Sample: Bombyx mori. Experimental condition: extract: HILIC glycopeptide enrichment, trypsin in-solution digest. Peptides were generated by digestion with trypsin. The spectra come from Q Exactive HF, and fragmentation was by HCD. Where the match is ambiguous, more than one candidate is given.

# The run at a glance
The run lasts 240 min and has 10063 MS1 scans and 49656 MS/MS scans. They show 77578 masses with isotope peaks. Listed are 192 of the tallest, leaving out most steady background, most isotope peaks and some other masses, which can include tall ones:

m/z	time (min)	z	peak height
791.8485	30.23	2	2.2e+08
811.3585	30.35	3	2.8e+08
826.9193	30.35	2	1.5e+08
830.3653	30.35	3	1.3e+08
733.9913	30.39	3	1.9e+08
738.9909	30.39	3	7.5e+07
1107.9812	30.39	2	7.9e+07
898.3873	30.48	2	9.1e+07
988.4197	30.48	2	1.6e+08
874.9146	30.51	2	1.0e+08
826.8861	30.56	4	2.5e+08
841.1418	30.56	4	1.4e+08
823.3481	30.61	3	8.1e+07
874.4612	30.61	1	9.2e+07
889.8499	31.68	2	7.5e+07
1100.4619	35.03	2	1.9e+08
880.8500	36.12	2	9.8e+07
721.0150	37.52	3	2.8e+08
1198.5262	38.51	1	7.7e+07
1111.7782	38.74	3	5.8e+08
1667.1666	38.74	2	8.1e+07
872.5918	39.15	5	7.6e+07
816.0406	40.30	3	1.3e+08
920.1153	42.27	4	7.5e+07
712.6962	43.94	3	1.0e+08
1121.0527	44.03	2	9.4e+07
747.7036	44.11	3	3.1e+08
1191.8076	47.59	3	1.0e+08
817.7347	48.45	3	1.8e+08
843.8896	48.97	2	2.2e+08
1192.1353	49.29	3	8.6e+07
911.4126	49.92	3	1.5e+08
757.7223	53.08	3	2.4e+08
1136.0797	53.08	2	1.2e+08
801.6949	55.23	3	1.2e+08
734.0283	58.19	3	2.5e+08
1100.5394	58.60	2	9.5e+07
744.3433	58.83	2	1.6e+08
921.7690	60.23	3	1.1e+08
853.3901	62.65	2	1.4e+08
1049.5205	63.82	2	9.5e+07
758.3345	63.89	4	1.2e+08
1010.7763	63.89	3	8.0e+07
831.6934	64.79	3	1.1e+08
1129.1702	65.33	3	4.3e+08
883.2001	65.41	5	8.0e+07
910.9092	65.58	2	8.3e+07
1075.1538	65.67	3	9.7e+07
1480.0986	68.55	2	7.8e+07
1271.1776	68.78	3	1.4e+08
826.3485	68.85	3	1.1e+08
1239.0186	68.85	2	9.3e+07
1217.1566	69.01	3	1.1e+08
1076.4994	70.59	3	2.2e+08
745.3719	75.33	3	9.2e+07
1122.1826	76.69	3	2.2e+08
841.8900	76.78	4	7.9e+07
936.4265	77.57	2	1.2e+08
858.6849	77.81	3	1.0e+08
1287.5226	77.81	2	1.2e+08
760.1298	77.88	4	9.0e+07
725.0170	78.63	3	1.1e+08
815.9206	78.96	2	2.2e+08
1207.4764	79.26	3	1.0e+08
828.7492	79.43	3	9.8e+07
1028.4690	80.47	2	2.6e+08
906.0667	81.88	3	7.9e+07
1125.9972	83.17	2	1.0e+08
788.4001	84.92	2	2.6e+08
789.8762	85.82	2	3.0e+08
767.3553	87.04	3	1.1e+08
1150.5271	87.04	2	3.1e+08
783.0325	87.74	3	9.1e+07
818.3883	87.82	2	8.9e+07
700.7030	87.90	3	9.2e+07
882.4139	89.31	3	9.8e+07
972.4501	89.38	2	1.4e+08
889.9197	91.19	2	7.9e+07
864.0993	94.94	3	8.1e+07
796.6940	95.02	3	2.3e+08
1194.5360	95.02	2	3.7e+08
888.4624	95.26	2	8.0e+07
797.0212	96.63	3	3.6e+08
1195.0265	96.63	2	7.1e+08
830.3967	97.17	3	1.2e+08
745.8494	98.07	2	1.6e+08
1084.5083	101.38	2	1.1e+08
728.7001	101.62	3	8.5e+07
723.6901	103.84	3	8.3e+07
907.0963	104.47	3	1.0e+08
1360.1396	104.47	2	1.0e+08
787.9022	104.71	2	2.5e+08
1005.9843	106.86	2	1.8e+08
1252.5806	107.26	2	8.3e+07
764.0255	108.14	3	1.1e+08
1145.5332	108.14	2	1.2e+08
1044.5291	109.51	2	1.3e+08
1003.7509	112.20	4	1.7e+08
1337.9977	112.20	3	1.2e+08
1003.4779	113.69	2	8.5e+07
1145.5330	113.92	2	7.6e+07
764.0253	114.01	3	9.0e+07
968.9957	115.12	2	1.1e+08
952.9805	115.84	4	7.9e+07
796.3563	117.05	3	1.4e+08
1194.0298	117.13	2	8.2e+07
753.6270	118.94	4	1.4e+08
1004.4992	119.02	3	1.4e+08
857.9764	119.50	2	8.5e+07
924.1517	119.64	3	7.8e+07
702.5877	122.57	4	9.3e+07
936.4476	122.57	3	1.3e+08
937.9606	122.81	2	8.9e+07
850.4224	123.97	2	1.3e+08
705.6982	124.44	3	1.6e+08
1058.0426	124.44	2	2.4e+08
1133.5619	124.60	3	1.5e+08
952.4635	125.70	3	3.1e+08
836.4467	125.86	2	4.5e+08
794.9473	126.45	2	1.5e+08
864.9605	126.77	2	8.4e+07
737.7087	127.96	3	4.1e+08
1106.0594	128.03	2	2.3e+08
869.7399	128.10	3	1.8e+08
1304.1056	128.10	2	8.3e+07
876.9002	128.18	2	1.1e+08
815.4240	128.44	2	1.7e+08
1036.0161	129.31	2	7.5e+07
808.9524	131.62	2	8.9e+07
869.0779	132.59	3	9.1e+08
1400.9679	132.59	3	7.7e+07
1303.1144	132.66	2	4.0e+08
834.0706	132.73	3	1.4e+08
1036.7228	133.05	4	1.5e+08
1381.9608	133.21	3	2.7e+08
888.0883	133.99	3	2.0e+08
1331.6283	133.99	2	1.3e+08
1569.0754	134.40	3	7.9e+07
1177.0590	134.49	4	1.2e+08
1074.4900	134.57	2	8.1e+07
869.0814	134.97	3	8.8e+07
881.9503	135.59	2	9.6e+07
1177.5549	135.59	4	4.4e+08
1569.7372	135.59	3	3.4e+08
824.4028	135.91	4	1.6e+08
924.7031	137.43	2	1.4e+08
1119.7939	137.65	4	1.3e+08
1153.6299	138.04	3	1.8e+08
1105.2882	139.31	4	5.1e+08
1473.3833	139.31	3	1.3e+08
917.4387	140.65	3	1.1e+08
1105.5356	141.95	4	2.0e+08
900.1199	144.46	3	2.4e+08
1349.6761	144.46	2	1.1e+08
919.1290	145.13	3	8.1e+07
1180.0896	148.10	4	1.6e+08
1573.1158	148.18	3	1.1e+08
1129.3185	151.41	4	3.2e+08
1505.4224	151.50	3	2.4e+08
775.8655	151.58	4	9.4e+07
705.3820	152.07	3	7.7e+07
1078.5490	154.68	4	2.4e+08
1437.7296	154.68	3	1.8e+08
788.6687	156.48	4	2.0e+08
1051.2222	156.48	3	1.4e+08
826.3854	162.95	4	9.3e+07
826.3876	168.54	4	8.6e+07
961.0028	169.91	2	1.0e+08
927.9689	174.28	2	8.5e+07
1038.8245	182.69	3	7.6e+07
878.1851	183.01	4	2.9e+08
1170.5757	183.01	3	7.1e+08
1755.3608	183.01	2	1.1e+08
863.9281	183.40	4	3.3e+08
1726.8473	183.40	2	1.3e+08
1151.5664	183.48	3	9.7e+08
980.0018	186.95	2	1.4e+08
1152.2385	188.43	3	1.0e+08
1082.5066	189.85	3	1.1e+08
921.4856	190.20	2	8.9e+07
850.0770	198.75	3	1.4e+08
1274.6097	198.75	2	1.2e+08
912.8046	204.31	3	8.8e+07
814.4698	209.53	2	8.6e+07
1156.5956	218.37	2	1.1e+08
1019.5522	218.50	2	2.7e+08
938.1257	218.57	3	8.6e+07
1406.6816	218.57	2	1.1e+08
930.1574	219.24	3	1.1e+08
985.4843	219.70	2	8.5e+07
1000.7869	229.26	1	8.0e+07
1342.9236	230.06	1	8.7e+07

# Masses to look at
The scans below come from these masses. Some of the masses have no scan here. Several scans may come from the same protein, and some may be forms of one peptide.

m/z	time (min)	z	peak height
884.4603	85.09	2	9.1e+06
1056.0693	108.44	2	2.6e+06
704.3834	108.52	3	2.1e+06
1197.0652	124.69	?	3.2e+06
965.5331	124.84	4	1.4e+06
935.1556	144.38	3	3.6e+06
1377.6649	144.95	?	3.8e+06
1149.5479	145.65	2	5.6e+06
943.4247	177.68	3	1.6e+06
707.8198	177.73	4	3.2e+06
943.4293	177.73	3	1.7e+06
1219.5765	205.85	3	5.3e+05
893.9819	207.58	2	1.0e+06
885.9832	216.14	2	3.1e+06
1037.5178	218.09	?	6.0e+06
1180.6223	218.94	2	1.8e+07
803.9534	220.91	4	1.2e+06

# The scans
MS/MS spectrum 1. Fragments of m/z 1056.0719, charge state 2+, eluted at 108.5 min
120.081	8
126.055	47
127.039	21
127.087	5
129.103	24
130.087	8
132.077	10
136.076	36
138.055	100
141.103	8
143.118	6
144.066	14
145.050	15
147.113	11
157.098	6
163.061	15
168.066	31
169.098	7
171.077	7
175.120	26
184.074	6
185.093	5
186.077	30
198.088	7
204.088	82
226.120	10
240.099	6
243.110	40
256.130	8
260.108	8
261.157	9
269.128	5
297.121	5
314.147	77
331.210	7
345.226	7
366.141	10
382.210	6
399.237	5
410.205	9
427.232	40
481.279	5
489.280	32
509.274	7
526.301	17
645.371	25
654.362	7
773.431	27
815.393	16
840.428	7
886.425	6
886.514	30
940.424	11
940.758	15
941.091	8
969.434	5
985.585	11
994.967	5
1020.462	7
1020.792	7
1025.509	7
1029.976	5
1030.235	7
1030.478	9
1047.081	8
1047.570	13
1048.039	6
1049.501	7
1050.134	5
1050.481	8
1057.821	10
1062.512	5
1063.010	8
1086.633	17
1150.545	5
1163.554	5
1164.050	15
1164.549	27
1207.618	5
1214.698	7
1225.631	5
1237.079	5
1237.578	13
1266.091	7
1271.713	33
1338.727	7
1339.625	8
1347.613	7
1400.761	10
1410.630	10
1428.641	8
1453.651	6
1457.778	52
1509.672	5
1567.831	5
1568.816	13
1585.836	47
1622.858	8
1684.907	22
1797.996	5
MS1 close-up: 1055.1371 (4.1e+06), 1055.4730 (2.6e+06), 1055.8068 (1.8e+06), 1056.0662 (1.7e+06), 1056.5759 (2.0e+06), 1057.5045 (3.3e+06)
Assignment: (cam)-GQALVQGEGQTVIQGVGTGVR, fair
Source protein: Peptidase S1 domain-containing protein (A0A8R2AL68), if the peptide is right
Explained peaks:
175.120 y1+
331.210 y3+
489.280 y5+
645.371 y7+
773.431 y8+
886.514 y9+
985.585 y10+
1086.633 y11+
1214.698 y12+
1271.713 y13+
1400.761 y14+
1457.778 y15+
1585.836 y16+
1684.907 y17+
1797.996 y18+
243.110 b2+
314.147 b3+
427.232 b4+
526.301 b5+
654.362 b6+
840.428 b8+
1025.509 b10+
1225.631 b12+
1622.858 b16+
1567.831 y16-H2O+
1568.816 y16-NH3+
297.121 b3-NH3+
410.205 b4-NH3+
509.274 b5-NH3+
1207.618 b12-H2O+
399.237 a4+
129.103 internal GV-CO
157.098 internal GV

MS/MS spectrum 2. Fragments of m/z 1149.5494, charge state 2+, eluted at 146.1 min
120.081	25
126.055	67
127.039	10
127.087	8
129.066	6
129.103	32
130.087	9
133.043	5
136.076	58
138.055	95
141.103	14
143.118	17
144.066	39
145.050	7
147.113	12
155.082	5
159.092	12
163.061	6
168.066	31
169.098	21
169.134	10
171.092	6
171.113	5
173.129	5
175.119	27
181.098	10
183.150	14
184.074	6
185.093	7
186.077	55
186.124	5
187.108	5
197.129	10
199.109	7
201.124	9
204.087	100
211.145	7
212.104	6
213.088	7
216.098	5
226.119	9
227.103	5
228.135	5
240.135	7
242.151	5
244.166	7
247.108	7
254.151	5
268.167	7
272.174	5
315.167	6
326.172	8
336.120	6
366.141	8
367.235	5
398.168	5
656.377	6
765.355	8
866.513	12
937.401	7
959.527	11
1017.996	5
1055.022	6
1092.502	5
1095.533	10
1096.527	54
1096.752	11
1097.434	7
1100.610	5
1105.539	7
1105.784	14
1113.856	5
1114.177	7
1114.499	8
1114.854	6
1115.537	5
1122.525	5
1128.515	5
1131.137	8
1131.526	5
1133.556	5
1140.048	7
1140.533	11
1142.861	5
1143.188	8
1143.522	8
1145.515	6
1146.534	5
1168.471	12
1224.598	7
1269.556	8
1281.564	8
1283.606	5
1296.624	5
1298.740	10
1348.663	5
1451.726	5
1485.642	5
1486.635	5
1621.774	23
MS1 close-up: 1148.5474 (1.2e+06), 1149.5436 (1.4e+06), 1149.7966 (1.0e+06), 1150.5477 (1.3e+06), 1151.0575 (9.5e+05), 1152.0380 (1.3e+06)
Assignment: no confident match

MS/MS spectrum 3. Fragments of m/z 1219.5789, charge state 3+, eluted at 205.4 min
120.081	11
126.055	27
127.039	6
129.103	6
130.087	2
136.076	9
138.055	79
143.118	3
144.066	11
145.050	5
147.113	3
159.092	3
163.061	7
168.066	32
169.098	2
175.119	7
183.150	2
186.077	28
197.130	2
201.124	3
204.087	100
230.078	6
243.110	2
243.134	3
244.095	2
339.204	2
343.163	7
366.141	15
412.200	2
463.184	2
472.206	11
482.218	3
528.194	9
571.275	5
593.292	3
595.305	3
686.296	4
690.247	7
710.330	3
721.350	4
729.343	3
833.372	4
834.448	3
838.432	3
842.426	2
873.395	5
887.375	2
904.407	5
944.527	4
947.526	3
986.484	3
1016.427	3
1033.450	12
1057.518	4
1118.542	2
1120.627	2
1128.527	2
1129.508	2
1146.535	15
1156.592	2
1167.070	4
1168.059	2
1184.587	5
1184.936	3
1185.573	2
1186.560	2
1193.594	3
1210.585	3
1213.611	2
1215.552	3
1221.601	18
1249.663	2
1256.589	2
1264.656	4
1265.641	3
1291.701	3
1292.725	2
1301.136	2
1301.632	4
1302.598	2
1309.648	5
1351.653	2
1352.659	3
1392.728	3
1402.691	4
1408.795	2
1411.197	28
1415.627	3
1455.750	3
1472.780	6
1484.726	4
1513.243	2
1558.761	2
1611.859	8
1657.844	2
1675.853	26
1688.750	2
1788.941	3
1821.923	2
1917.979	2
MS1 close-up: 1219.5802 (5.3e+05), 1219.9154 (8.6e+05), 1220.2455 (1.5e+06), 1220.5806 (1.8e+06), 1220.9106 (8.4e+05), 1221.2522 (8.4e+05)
Assignment: unknown

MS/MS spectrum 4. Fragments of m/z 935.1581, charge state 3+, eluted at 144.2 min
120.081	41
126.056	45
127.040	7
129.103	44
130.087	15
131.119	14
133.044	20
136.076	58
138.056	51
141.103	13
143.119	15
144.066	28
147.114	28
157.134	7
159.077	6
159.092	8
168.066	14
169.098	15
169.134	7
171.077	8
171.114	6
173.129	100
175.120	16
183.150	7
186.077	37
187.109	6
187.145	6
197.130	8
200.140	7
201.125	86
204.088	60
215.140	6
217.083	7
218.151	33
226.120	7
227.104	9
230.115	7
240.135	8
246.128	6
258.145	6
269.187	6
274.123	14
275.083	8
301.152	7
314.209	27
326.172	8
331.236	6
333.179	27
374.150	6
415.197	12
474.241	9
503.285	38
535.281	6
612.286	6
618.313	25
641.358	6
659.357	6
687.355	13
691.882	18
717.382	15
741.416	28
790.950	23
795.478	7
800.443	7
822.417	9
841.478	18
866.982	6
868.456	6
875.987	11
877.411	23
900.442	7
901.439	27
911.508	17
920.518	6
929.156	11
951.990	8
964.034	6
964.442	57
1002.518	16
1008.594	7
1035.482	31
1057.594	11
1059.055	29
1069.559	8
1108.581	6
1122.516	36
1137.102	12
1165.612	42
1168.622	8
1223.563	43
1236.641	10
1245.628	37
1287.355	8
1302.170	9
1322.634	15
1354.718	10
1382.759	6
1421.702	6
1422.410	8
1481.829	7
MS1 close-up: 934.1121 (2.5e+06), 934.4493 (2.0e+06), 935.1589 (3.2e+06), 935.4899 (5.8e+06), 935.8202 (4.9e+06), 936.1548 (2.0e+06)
Assignment: SLLC(cam)GGVITRPEVVVTSASC(cam)VDGLDAK, firm
Source protein: Peptidase S1 domain-containing protein (A0A8R2AL68)
Explained peaks:
147.114 y1+
218.151 y2+
333.179 y3+
503.285 y5+
618.313 y6+
717.382 y7+
877.411 y8+
964.442 y9+
1035.482 y10+
1122.516 y11+
1223.563 y12+
612.286 y12++
1322.634 y13+
1421.702 y14+
951.990 y18++
1002.518 y19++
1059.055 y20++
1108.581 y21++
1137.102 y22++
1165.612 y23++
1245.628 y24++
1302.170 y25++
201.125 b2+
314.209 b3+
474.241 b4+
687.355 b7+
800.443 b8+
1057.594 b10+
1382.759 b13+
691.882 b13++
1481.829 b14+
741.416 b14++
790.950 b15++
841.478 b16++
920.518 b18++
964.034 b19++
129.103 y1-H2O+
130.087 y1-NH3+
200.140 y2-H2O+
875.987 b17-H2O++
911.508 b18-H2O++
173.129 a2+
659.357 a7+
929.156 prec-H2O+++
143.119 internal GL-CO
159.077 internal SA
171.114 internal GL
187.145 internal IT-CO
197.130 internal IT-H2O
215.140 internal IT
227.104 internal PE
246.128 internal LC(cam)-CO
274.123 internal LC(cam)
275.083 internal C(cam)GG
326.172 internal PEV
374.150 internal C(cam)GGV
133.044 Imm-C(cam)

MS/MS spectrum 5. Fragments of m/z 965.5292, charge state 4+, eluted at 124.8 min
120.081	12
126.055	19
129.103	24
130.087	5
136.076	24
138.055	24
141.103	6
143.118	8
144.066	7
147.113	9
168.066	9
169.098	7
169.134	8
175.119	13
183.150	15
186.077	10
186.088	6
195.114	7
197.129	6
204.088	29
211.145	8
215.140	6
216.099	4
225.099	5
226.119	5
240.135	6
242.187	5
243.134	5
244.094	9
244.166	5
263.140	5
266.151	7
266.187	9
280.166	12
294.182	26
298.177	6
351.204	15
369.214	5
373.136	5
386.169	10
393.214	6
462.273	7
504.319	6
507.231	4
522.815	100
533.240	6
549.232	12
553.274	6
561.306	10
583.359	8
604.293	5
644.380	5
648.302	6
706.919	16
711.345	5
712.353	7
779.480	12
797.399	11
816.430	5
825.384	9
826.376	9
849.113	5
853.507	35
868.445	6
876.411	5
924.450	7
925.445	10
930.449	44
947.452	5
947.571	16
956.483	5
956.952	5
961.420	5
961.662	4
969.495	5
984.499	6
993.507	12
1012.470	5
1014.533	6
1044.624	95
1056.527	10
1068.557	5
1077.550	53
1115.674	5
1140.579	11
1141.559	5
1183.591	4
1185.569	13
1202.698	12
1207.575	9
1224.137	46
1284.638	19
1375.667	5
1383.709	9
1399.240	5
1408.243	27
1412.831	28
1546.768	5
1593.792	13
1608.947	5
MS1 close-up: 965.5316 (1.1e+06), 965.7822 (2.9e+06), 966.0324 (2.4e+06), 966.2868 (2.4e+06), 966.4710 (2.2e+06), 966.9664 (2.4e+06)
Assignment: HSNSVSVDVSKPPSTAPPPTPAPPVPISAPPAPVPTPLR, good
Source protein: Septin-type G domain-containing protein (A0A8R2QXI3)
Explained peaks:
175.119 y1+
583.359 y5+
779.480 y7+
947.571 y9+
1044.624 y10+
522.815 y10++
1202.698 y12+
1412.831 y14+
706.919 y14++
1608.947 y16+
853.507 y17++
225.099 b2+
711.345 b7+
826.376 b8+
925.445 b9+
1012.470 b10+
1140.579 b11+
1593.792 b16+
797.399 b16++
993.507 b20++
1077.550 b22++
1224.137 b25++
816.430 b25+++
1408.243 b29++
507.231 b5-H2O+
984.499 b20-H2O++
1399.240 b29-H2O++
141.103 internal AP-CO
169.098 internal AP
169.134 internal PV-CO
183.150 internal PI-CO
195.114 internal PP
197.129 internal PV
211.145 internal PI
266.151 internal APP
280.166 internal PIS-H2O
294.182 internal PPV
298.177 internal PIS
369.214 internal PISA
393.214 internal PPPT
462.273 internal PAPPV
504.319 internal PPVPI
561.306 internal PPPTPA

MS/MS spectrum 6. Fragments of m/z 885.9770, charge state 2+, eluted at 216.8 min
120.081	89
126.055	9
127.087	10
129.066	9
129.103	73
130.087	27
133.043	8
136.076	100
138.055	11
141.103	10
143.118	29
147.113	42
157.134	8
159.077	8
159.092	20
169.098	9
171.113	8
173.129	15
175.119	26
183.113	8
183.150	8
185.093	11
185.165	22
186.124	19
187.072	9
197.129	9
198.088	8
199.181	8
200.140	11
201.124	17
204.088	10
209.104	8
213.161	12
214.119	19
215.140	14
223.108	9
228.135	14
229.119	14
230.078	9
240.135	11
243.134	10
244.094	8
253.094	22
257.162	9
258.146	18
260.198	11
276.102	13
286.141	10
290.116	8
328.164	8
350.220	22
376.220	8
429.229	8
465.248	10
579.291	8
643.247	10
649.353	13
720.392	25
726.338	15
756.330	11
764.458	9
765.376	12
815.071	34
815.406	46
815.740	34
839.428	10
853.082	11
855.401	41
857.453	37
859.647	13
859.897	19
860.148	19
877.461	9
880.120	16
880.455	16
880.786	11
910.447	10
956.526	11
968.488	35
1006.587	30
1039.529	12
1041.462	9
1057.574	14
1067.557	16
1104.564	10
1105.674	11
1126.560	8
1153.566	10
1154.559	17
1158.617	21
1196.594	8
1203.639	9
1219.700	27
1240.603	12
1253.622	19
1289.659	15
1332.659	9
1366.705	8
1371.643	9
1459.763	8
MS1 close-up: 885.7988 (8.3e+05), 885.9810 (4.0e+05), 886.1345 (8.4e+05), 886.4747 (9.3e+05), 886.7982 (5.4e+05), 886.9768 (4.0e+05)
Assignment: MGSYLNVELYDLILK, good
Source protein: S-formylglutathione hydrolase (A0A8R2AJN6)
Explained peaks:
147.113 y1+
260.198 y2+
764.458 y6+
1006.587 y8+
1219.700 y10+
276.102 b3+
129.103 y1-H2O+
130.087 y1-NH3+
877.461 prec-NH3++
136.076 Imm-Y

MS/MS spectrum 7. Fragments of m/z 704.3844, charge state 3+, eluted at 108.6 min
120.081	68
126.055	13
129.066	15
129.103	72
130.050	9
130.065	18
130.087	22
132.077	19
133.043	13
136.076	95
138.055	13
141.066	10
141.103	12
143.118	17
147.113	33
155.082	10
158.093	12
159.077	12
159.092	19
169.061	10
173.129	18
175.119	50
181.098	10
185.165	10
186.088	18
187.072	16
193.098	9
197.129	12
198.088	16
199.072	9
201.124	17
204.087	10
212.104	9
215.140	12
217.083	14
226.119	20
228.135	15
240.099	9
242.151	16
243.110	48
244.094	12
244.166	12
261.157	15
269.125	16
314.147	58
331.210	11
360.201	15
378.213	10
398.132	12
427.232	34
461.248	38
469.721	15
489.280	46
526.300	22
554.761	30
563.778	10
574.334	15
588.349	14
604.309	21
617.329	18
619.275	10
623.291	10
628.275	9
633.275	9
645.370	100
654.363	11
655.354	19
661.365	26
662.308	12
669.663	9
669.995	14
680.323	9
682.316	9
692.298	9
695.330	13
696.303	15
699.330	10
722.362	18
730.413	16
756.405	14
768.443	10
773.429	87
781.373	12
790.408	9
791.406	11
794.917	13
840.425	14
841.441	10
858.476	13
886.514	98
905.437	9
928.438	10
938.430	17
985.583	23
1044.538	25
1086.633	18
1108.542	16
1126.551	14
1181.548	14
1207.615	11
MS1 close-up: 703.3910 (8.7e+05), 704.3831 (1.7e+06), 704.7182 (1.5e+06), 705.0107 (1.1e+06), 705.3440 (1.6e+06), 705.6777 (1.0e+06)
Assignment: (cam)-GQALVQGEGQTVIQGVGTGVR, fair
Source protein: Peptidase S1 domain-containing protein (A0A8R2AL68), if the peptide is right
Explained peaks:
175.119 y1+
331.210 y3+
489.280 y5+
588.349 y6+
645.370 y7+
773.429 y8+
886.514 y9+
985.583 y10+
1086.633 y11+
243.110 b2+
314.147 b3+
427.232 b4+
526.300 b5+
654.363 b6+
840.425 b8+
1126.551 b11+
158.093 y1-NH3+
756.405 y8-NH3+
378.213 y8-H2O++
1108.542 b11-H2O+
1207.615 b12-H2O+
244.094 internal GEG

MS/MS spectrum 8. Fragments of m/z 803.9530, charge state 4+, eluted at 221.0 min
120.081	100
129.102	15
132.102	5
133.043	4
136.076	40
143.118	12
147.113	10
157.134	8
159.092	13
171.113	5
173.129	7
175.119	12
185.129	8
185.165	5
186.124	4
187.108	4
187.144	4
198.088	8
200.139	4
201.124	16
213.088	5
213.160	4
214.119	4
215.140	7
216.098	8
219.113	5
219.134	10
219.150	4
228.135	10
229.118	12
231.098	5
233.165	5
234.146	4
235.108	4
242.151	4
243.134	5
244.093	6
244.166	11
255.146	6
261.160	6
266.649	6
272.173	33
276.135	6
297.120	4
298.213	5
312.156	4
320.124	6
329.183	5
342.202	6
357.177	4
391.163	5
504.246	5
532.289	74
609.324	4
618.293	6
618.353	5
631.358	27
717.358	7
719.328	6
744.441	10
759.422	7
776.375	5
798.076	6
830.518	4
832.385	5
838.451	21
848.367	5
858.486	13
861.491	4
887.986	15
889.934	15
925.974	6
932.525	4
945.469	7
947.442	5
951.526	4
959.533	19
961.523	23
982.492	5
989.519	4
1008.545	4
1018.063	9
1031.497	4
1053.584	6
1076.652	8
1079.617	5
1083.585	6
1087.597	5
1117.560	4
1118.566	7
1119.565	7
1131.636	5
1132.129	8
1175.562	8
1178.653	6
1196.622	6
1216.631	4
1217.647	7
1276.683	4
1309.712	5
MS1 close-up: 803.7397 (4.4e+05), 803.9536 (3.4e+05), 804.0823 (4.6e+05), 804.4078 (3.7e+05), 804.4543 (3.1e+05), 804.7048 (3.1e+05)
Assignment: IDIFYSLVGVALFVASGAIIIDRFQHYGK, good
Source protein: DUF7775 domain-containing protein (A0FDQ7)
Explained peaks:
147.113 y1+
1276.683 y10+
759.422 y13++
838.451 y15++
887.986 y16++
961.523 y17++
1018.063 y18++
1053.584 y19++
1131.636 y21++
229.118 b2+
342.202 b3+
951.526 b8+
1008.545 b9+
1178.653 b11+
129.102 y1-H2O+
186.124 y2-H2O+
187.108 y2-NH3+
201.124 a2+
198.088 internal ASG-H2O
216.098 internal ASG
228.135 internal GVA
242.151 internal GAI
298.213 internal AII
329.183 internal SGAI
532.289 internal IDRF
120.081 Imm-F
136.076 Imm-Y
1132.129 y21++ isotope

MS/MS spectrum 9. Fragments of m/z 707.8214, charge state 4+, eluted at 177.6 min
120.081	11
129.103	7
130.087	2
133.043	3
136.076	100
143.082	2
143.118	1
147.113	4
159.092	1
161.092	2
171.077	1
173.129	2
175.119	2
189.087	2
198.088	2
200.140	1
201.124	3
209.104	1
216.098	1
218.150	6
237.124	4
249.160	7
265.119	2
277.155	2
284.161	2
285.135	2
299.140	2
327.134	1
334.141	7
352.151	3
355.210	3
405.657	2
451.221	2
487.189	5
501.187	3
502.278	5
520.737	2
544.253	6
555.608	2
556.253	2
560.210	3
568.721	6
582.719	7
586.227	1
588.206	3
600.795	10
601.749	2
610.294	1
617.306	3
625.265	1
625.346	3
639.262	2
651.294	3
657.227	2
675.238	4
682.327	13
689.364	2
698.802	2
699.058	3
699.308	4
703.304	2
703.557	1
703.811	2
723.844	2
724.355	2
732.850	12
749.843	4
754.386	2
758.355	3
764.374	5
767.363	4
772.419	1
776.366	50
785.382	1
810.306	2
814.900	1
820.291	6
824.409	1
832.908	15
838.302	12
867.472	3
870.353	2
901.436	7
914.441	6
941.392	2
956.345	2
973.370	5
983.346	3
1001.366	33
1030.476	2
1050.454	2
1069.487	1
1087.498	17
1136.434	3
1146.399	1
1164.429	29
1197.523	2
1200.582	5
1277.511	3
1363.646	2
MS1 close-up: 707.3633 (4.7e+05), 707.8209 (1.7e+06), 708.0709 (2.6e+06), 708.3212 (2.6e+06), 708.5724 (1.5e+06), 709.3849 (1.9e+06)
Assignment: DGYDHSYYYISTYIGEHFDFHAK, firm
Source protein: S-formylglutathione hydrolase (A0A8R2AJN6)
Explained peaks:
147.113 y1+
218.150 y2+
355.210 y3+
502.278 y4+
617.306 y5+
764.374 y6+
901.436 y7+
451.221 y7++
1030.476 y8+
1087.498 y9+
544.253 y9++
1200.582 y10+
600.795 y10++
1363.646 y11+
682.327 y11++
732.850 y12++
776.366 y13++
832.908 y14++
555.608 y14+++
914.441 y15++
588.206 b5+
675.238 b6+
838.302 b7+
1001.366 b8+
501.187 b8++
1164.429 b9+
582.719 b9++
1277.511 b10+
639.262 b10++
129.103 y1-H2O+
130.087 y1-NH3+
200.140 y2-H2O+
201.124 y2-NH3+
1069.487 y9-H2O+
723.844 y12-H2O++
767.363 y13-H2O++
657.227 b6-H2O+
820.291 b7-H2O+
560.210 a5+
810.306 a7+
973.370 a8+
1136.434 a9+
703.557 prec-NH3++++
161.092 internal ST-CO
171.077 internal ST-H2O
189.087 internal ST
209.104 internal HA
237.124 internal TY-CO
249.160 internal YI-CO
265.119 internal TY
277.155 internal YI
285.135 internal HF
299.140 internal YY-CO
327.134 internal YY
334.141 internal STY-H2O
352.151 internal STY
120.081 Imm-F
136.076 Imm-Y
703.811 prec-NH3++++ isotope

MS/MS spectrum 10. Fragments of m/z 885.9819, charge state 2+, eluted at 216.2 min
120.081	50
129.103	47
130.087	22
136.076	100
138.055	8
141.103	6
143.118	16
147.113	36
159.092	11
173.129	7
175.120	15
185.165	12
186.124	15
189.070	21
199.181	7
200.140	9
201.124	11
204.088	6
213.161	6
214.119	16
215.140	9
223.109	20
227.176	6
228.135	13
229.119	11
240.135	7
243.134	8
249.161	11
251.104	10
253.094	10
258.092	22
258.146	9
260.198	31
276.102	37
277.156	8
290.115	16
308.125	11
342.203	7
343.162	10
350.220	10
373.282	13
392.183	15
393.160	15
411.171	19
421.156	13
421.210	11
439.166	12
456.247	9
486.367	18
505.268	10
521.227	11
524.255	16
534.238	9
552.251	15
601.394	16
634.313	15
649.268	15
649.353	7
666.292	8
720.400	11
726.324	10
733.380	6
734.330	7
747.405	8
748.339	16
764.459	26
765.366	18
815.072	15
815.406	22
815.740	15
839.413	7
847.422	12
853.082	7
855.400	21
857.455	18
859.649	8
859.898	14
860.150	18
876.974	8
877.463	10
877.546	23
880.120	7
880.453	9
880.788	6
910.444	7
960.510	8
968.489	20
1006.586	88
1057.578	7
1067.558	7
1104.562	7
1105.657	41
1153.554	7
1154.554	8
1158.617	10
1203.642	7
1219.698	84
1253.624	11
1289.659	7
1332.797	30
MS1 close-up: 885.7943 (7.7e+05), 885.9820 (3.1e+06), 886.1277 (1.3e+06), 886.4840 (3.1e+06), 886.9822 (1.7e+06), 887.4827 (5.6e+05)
The same precursor as scan 6. Recurring here: scan 6's b3+, y1+, y2+, y6+, y8+ and y10+.
Assignment: MGSYLNVELYDLILK, firm
Source protein: S-formylglutathione hydrolase (A0A8R2AJN6)
Explained peaks:
147.113 y1+
260.198 y2+
373.282 y3+
486.367 y4+
601.394 y5+
764.459 y6+
877.546 y7+
1006.586 y8+
1105.657 y9+
1219.698 y10+
189.070 b2+
276.102 b3+
439.166 b4+
552.251 b5+
666.292 b6+
765.366 b7+
129.103 y1-H2O+
130.087 y1-NH3+
258.092 b3-H2O+
421.156 b4-H2O+
534.238 b5-H2O+
649.268 b6-NH3+
748.339 b7-NH3+
411.171 a4+
524.255 a5+
876.974 prec-H2O++
877.463 prec-NH3++
186.124 internal NV-CO
199.181 internal LI-CO
200.140 internal LN-CO
201.124 internal VE-CO
214.119 internal NV
215.140 internal EL-CO
223.109 internal SY-CO
227.176 internal LI
228.135 internal LN
229.119 internal VE
243.134 internal EL
249.161 internal YL-CO
251.104 internal SY
277.156 internal YL
290.115 internal GSY-H2O
308.125 internal GSY
342.203 internal VEL
343.162 internal NVE
392.183 internal LYD
421.210 internal GSYL
456.247 internal LNVE
505.268 internal VELY
521.227 internal ELYD
136.076 Imm-Y

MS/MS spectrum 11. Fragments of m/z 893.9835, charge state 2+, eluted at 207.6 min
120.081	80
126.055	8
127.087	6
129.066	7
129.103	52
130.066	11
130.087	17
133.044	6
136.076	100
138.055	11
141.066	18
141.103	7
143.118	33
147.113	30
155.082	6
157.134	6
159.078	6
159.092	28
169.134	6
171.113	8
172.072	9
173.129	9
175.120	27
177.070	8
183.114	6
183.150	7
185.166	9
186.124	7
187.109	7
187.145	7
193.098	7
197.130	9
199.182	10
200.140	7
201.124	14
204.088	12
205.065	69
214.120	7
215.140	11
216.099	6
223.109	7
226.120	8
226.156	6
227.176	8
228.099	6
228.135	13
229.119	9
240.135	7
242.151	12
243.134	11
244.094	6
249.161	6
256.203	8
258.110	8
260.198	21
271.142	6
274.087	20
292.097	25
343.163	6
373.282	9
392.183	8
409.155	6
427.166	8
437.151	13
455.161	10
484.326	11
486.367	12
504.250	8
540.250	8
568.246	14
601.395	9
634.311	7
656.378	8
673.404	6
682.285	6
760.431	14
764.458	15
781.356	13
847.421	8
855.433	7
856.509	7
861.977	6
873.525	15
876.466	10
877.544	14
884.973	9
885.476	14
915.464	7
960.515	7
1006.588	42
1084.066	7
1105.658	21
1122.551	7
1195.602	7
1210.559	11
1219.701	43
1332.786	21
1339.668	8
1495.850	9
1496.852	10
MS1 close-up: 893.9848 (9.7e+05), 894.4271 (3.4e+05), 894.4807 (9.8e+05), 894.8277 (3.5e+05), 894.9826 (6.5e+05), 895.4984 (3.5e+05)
Compared with scan 10, this peptide measures about 16.00 Da heavier. Shared peaks include that scan's y3+, y4+, y5+, y6+, y7+, y8+, y9+ and y10+. Moved by the same mass: scan 10's b3+ to 292.097, b4+ to 455.161, b5+ to 568.246, b6+ to 682.285, b7+ to 781.356.
Assignment: M(ox)GSYLNVELYDLILK, firm
Source protein: S-formylglutathione hydrolase (A0A8R2AJN6)
Explained peaks:
147.113 y1+
260.198 y2+
373.282 y3+
486.367 y4+
601.395 y5+
764.458 y6+
877.544 y7+
1006.588 y8+
1105.658 y9+
1219.701 y10+
1332.786 y11+
1495.850 y12+
205.065 b2+
292.097 b3+
455.161 b4+
568.246 b5+
682.285 b6+
781.356 b7+
129.103 y1-H2O+
130.087 y1-NH3+
141.066 b2-CH4SO+
228.099 b3-CH4SO+
274.087 b3-H2O+
437.151 b4-H2O+
504.250 b5-CH4SO+
1122.551 b10-CH4SO+
177.070 a2+
427.166 a4+
540.250 a5+
861.977 prec-CH4SO++
884.973 prec-H2O++
186.124 internal NV-CO
199.182 internal LI-CO
200.140 internal LN-CO
201.124 internal VE-CO
214.120 internal NV
215.140 internal EL-CO
227.176 internal LI
228.135 internal LN
229.119 internal VE
243.134 internal EL
343.163 internal NVE
392.183 internal LYD
136.076 Imm-Y
885.476 prec-H2O++ isotope
1496.852 y12+ isotope

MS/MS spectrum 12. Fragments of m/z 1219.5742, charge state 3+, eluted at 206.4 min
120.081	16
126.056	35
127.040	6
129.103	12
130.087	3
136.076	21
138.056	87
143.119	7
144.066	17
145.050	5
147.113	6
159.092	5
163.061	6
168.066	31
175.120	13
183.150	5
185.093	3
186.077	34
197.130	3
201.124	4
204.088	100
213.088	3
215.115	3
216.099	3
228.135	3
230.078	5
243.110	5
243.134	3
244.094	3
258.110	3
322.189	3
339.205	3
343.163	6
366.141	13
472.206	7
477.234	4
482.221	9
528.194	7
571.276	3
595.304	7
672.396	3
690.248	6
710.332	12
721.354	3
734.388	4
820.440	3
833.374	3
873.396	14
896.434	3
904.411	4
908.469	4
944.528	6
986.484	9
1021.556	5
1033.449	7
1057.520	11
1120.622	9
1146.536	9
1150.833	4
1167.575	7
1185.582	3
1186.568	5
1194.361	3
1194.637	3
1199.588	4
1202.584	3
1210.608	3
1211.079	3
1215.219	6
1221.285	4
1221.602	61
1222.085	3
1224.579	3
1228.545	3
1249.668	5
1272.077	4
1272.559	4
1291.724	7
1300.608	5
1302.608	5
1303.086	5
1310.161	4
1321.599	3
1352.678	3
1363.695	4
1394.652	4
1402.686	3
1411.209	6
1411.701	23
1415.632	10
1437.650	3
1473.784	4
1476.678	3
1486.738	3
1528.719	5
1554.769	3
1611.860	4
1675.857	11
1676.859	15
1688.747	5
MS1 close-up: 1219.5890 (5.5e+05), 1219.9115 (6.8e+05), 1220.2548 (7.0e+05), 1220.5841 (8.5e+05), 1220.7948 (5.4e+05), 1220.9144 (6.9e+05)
Assignment: NDLEVDFAEIPWQAM(ox)VLLQTNR plus an N-glycan near 1038 Da; its composition is open, good
Source protein: Peptidase S1 domain-containing protein (A0A8R2AL68)
Explained peaks:
175.120 y1+
230.078 b2+
343.163 b3+
472.206 b4+
571.276 b5+
833.374 b7+
904.411 b8+
1033.449 b9+
1146.536 b10+
138.056 oxonium HexNAc fragment
144.066 oxonium HexNAc fragment
168.066 oxonium HexNAc-2H2O
186.077 oxonium HexNAc-H2O
204.088 oxonium HexNAc
366.141 oxonium HexHexNAc
528.194 oxonium Hex2HexNAc
1057.520 Y2+Fuc+++
1411.209 Y1++
216.099 internal TN
243.134 internal LE
120.081 Imm-F
159.092 Imm-W

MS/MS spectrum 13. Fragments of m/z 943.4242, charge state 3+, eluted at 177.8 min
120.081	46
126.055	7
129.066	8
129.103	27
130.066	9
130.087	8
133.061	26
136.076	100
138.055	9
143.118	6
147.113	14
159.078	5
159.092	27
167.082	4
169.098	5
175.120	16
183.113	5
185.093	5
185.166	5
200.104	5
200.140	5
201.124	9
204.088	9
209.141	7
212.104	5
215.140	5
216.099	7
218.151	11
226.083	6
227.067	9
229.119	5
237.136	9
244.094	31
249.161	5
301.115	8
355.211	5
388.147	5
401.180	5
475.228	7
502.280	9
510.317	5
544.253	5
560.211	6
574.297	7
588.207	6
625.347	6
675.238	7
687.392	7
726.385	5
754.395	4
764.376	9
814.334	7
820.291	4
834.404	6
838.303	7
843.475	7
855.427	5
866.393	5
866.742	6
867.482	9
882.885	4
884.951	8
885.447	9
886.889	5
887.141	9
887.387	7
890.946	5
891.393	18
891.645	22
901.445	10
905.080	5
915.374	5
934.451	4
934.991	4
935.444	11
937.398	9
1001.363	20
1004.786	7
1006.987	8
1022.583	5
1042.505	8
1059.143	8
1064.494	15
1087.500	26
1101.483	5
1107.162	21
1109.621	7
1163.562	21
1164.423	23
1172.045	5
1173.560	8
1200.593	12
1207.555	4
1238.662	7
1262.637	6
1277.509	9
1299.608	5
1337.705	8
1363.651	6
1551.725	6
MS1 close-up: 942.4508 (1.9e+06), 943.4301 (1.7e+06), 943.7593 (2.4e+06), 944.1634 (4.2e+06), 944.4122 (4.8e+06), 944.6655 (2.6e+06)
The same neutral mass as scan 9, at another charge and at about the same time. Recurring here: that scan's y3+, y4+, y6+, y7+, y9+, y9++, y10+ and y11+.
Assignment: DGYDHSYYYISTYIGEHFDFHAK, firm
Source protein: S-formylglutathione hydrolase (A0A8R2AJN6)
Explained peaks:
147.113 y1+
218.151 y2+
355.211 y3+
502.280 y4+
764.376 y6+
901.445 y7+
1087.500 y9+
544.253 y9++
1200.593 y10+
1363.651 y11+
1551.725 y13+
905.080 y22+++
588.207 b5+
675.238 b6+
838.303 b7+
1001.363 b8+
1164.423 b9+
1277.509 b10+
129.103 y1-H2O+
130.087 y1-NH3+
200.140 y2-H2O+
201.124 y2-NH3+
820.291 b7-H2O+
560.211 a5+
120.081 Imm-F
136.076 Imm-Y

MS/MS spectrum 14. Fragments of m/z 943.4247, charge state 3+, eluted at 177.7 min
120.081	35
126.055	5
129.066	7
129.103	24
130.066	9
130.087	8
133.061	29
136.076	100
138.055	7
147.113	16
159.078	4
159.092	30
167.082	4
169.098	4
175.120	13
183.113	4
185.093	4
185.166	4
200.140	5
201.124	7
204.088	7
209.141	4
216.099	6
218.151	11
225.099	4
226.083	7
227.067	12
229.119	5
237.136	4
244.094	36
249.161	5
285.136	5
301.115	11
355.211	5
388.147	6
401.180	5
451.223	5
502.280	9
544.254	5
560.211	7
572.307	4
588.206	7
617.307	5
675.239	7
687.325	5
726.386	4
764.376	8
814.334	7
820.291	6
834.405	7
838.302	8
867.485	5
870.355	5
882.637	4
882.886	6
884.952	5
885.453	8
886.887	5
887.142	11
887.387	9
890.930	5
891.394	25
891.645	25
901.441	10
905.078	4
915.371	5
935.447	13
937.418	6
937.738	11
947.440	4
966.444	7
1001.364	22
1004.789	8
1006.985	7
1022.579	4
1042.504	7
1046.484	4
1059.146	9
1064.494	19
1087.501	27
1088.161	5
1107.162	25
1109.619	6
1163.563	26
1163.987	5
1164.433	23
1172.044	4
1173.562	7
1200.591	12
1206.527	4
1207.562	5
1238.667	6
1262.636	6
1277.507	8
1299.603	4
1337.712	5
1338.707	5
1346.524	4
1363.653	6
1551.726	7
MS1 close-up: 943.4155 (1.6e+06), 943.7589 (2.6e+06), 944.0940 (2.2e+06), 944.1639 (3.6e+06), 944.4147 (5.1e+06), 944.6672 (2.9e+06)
Same precursor as scan 13 and at about the same time. The peaks in common include that scan's y6+, y7+, y9+, y9++, y10+, y11+, y13+ and y22+++.
Assignment: DGYDHSYYYISTYIGEHFDFHAK, firm
Source protein: S-formylglutathione hydrolase (A0A8R2AJN6)
Explained peaks:
147.113 y1+
218.151 y2+
355.211 y3+
502.280 y4+
617.307 y5+
764.376 y6+
901.441 y7+
451.223 y7++
1087.501 y9+
544.254 y9++
1200.591 y10+
1363.653 y11+
1551.726 y13+
905.078 y22+++
588.206 b5+
675.239 b6+
838.302 b7+
1001.364 b8+
1164.433 b9+
1277.507 b10+
1163.987 b19++
129.103 y1-H2O+
130.087 y1-NH3+
200.140 y2-H2O+
201.124 y2-NH3+
820.291 b7-H2O+
1346.524 b11-H2O+
560.211 a5+
937.418 prec-H2O+++
937.738 prec-NH3+++
120.081 Imm-F
136.076 Imm-Y

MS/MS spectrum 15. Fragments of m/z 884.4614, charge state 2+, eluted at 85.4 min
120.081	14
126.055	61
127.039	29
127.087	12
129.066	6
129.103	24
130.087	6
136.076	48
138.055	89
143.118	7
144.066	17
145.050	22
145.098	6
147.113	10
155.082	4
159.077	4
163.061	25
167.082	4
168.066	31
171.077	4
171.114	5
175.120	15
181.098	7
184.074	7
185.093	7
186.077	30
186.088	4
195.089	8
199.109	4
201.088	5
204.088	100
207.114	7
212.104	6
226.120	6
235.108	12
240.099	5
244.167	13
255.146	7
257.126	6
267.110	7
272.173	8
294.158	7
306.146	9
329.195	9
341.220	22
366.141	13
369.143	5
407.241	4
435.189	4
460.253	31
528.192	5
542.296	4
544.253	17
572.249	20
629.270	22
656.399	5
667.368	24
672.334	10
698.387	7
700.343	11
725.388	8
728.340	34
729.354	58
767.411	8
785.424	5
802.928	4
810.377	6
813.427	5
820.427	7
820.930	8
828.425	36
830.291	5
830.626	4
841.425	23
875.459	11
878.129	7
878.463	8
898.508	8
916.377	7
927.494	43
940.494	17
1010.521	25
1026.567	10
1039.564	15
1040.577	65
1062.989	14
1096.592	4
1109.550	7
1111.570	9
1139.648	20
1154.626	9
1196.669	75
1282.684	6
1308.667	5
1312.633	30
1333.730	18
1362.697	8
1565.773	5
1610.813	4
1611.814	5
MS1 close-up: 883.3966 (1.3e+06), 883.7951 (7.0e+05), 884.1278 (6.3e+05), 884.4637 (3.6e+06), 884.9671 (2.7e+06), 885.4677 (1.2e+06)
Assignment: YAAEHGVIVVGPDTSPR, firm
Source protein: S-formylglutathione hydrolase (A0A8R2AJN6)
Explained peaks:
175.120 y1+
272.173 y2+
460.253 y4+
672.334 y6+
729.354 y7+
828.425 y8+
927.494 y9+
1040.577 y10+
1139.648 y11+
1196.669 y12+
1333.730 y13+
667.368 y13++
767.411 y15++
802.928 y16++
235.108 b2+
306.146 b3+
435.189 b4+
572.249 b5+
629.270 b6+
728.340 b7+
841.425 b8+
940.494 b9+
1039.564 b10+
1096.592 b11+
1308.667 b13+
255.146 y2-NH3+
207.114 a2+
544.253 a5+
700.343 a7+
813.427 a8+
875.459 prec-H2O++
127.087 internal GP-CO
155.082 internal GP
167.082 internal SP-H2O
185.093 internal SP
195.089 internal HG
201.088 internal AE
267.110 internal EH
294.158 internal HGV
407.241 internal HGVI
136.076 Imm-Y

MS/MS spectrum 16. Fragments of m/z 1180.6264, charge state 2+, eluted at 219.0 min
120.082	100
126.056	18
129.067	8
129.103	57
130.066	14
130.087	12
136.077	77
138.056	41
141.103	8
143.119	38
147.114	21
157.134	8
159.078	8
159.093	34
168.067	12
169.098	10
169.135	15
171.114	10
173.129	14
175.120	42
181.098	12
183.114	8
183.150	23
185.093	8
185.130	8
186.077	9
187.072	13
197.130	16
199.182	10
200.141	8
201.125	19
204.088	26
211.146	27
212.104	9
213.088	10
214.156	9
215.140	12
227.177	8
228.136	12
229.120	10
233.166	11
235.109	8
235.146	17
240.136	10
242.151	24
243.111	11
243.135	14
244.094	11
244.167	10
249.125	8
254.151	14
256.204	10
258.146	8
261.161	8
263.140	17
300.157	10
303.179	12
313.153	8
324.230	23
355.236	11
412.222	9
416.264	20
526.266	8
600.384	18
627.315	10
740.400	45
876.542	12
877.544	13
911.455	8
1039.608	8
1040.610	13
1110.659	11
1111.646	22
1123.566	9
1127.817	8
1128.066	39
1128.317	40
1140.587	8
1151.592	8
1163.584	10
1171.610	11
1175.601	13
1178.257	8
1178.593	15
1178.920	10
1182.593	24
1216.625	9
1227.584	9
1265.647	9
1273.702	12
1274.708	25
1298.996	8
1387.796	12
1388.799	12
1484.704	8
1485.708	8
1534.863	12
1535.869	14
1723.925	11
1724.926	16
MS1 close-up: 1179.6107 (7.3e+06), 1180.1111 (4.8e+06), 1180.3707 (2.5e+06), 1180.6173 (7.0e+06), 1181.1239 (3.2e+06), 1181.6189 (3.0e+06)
Assignment: LPLLYYLSGLTC(cam)SEQNFITK, speculative
Source protein: S-formylglutathione hydrolase (A0A8R2AJN6), if the peptide is right
Explained peaks:
147.114 y1+
1227.584 y10+
1484.704 y13+
211.146 b2+
324.230 b3+
600.384 b5+
876.542 b7+
129.103 y1-H2O+
130.087 y1-NH3+
183.150 a2+
1171.610 prec-H2O++
240.136 internal LSG-H2O
258.146 internal LSG
120.082 Imm-F
136.077 Imm-Y
877.544 b7+ isotope
1485.708 y13+ isotope

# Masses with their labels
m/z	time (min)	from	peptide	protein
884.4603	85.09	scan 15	YAAEHGVIVVGPDTSPR	S-formylglutathione hydrolase (A0A8R2AJN6)
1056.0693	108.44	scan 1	(cam)-GQALVQGEGQTVIQGVGTGVR (uncertain)	Peptidase S1 domain-containing protein (A0A8R2AL68), if the peptide is right
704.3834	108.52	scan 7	(cam)-GQALVQGEGQTVIQGVGTGVR (uncertain)	Peptidase S1 domain-containing protein (A0A8R2AL68), if the peptide is right
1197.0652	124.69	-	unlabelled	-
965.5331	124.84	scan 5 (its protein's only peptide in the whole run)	HSNSVSVDVSKPPSTAPPPTPAPPVPISAPPAPVPTPLR	Septin-type G domain-containing protein (A0A8R2QXI3) (rests on one peptide)
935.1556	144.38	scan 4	SLLC(cam)GGVITRPEVVVTSASC(cam)VDGLDAK	Peptidase S1 domain-containing protein (A0A8R2AL68)
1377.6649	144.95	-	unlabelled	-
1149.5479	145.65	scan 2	unlabelled	-
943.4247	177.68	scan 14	DGYDHSYYYISTYIGEHFDFHAK	S-formylglutathione hydrolase (A0A8R2AJN6)
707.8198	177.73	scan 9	DGYDHSYYYISTYIGEHFDFHAK	S-formylglutathione hydrolase (A0A8R2AJN6)
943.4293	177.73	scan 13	DGYDHSYYYISTYIGEHFDFHAK	S-formylglutathione hydrolase (A0A8R2AJN6)
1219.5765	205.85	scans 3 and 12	NDLEVDFAEIPWQAM(ox)VLLQTNR carrying about 1038 Da of N-glycan of unsettled composition	Peptidase S1 domain-containing protein (A0A8R2AL68)
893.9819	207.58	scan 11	M(ox)GSYLNVELYDLILK	S-formylglutathione hydrolase (A0A8R2AJN6)
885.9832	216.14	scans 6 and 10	MGSYLNVELYDLILK	S-formylglutathione hydrolase (A0A8R2AJN6)
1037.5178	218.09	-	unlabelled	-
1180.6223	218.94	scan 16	LPLLYYLSGLTC(cam)SEQNFITK (only a guess)	S-formylglutathione hydrolase (A0A8R2AJN6), if the peptide is right
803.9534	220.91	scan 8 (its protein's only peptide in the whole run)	IDIFYSLVGVALFVASGAIIIDRFQHYGK	DUF7775 domain-containing protein (A0FDQ7) (rests on one peptide)

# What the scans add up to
- Scans 4 and 12: 2 peptides of Peptidase S1 domain-containing protein (A0A8R2AL68). These scans cover residues 1303-1351 of its 1818 residues. Scans 1 and 7 may belong here too.
- Scans 6, 9, 10, 11, 13, 14 and 15: 3 peptides of S-formylglutathione hydrolase (A0A8R2AJN6). These scans cover residues 73-89, 123-137 and 261-283 of its 287 residues. Scan 16 may belong here too.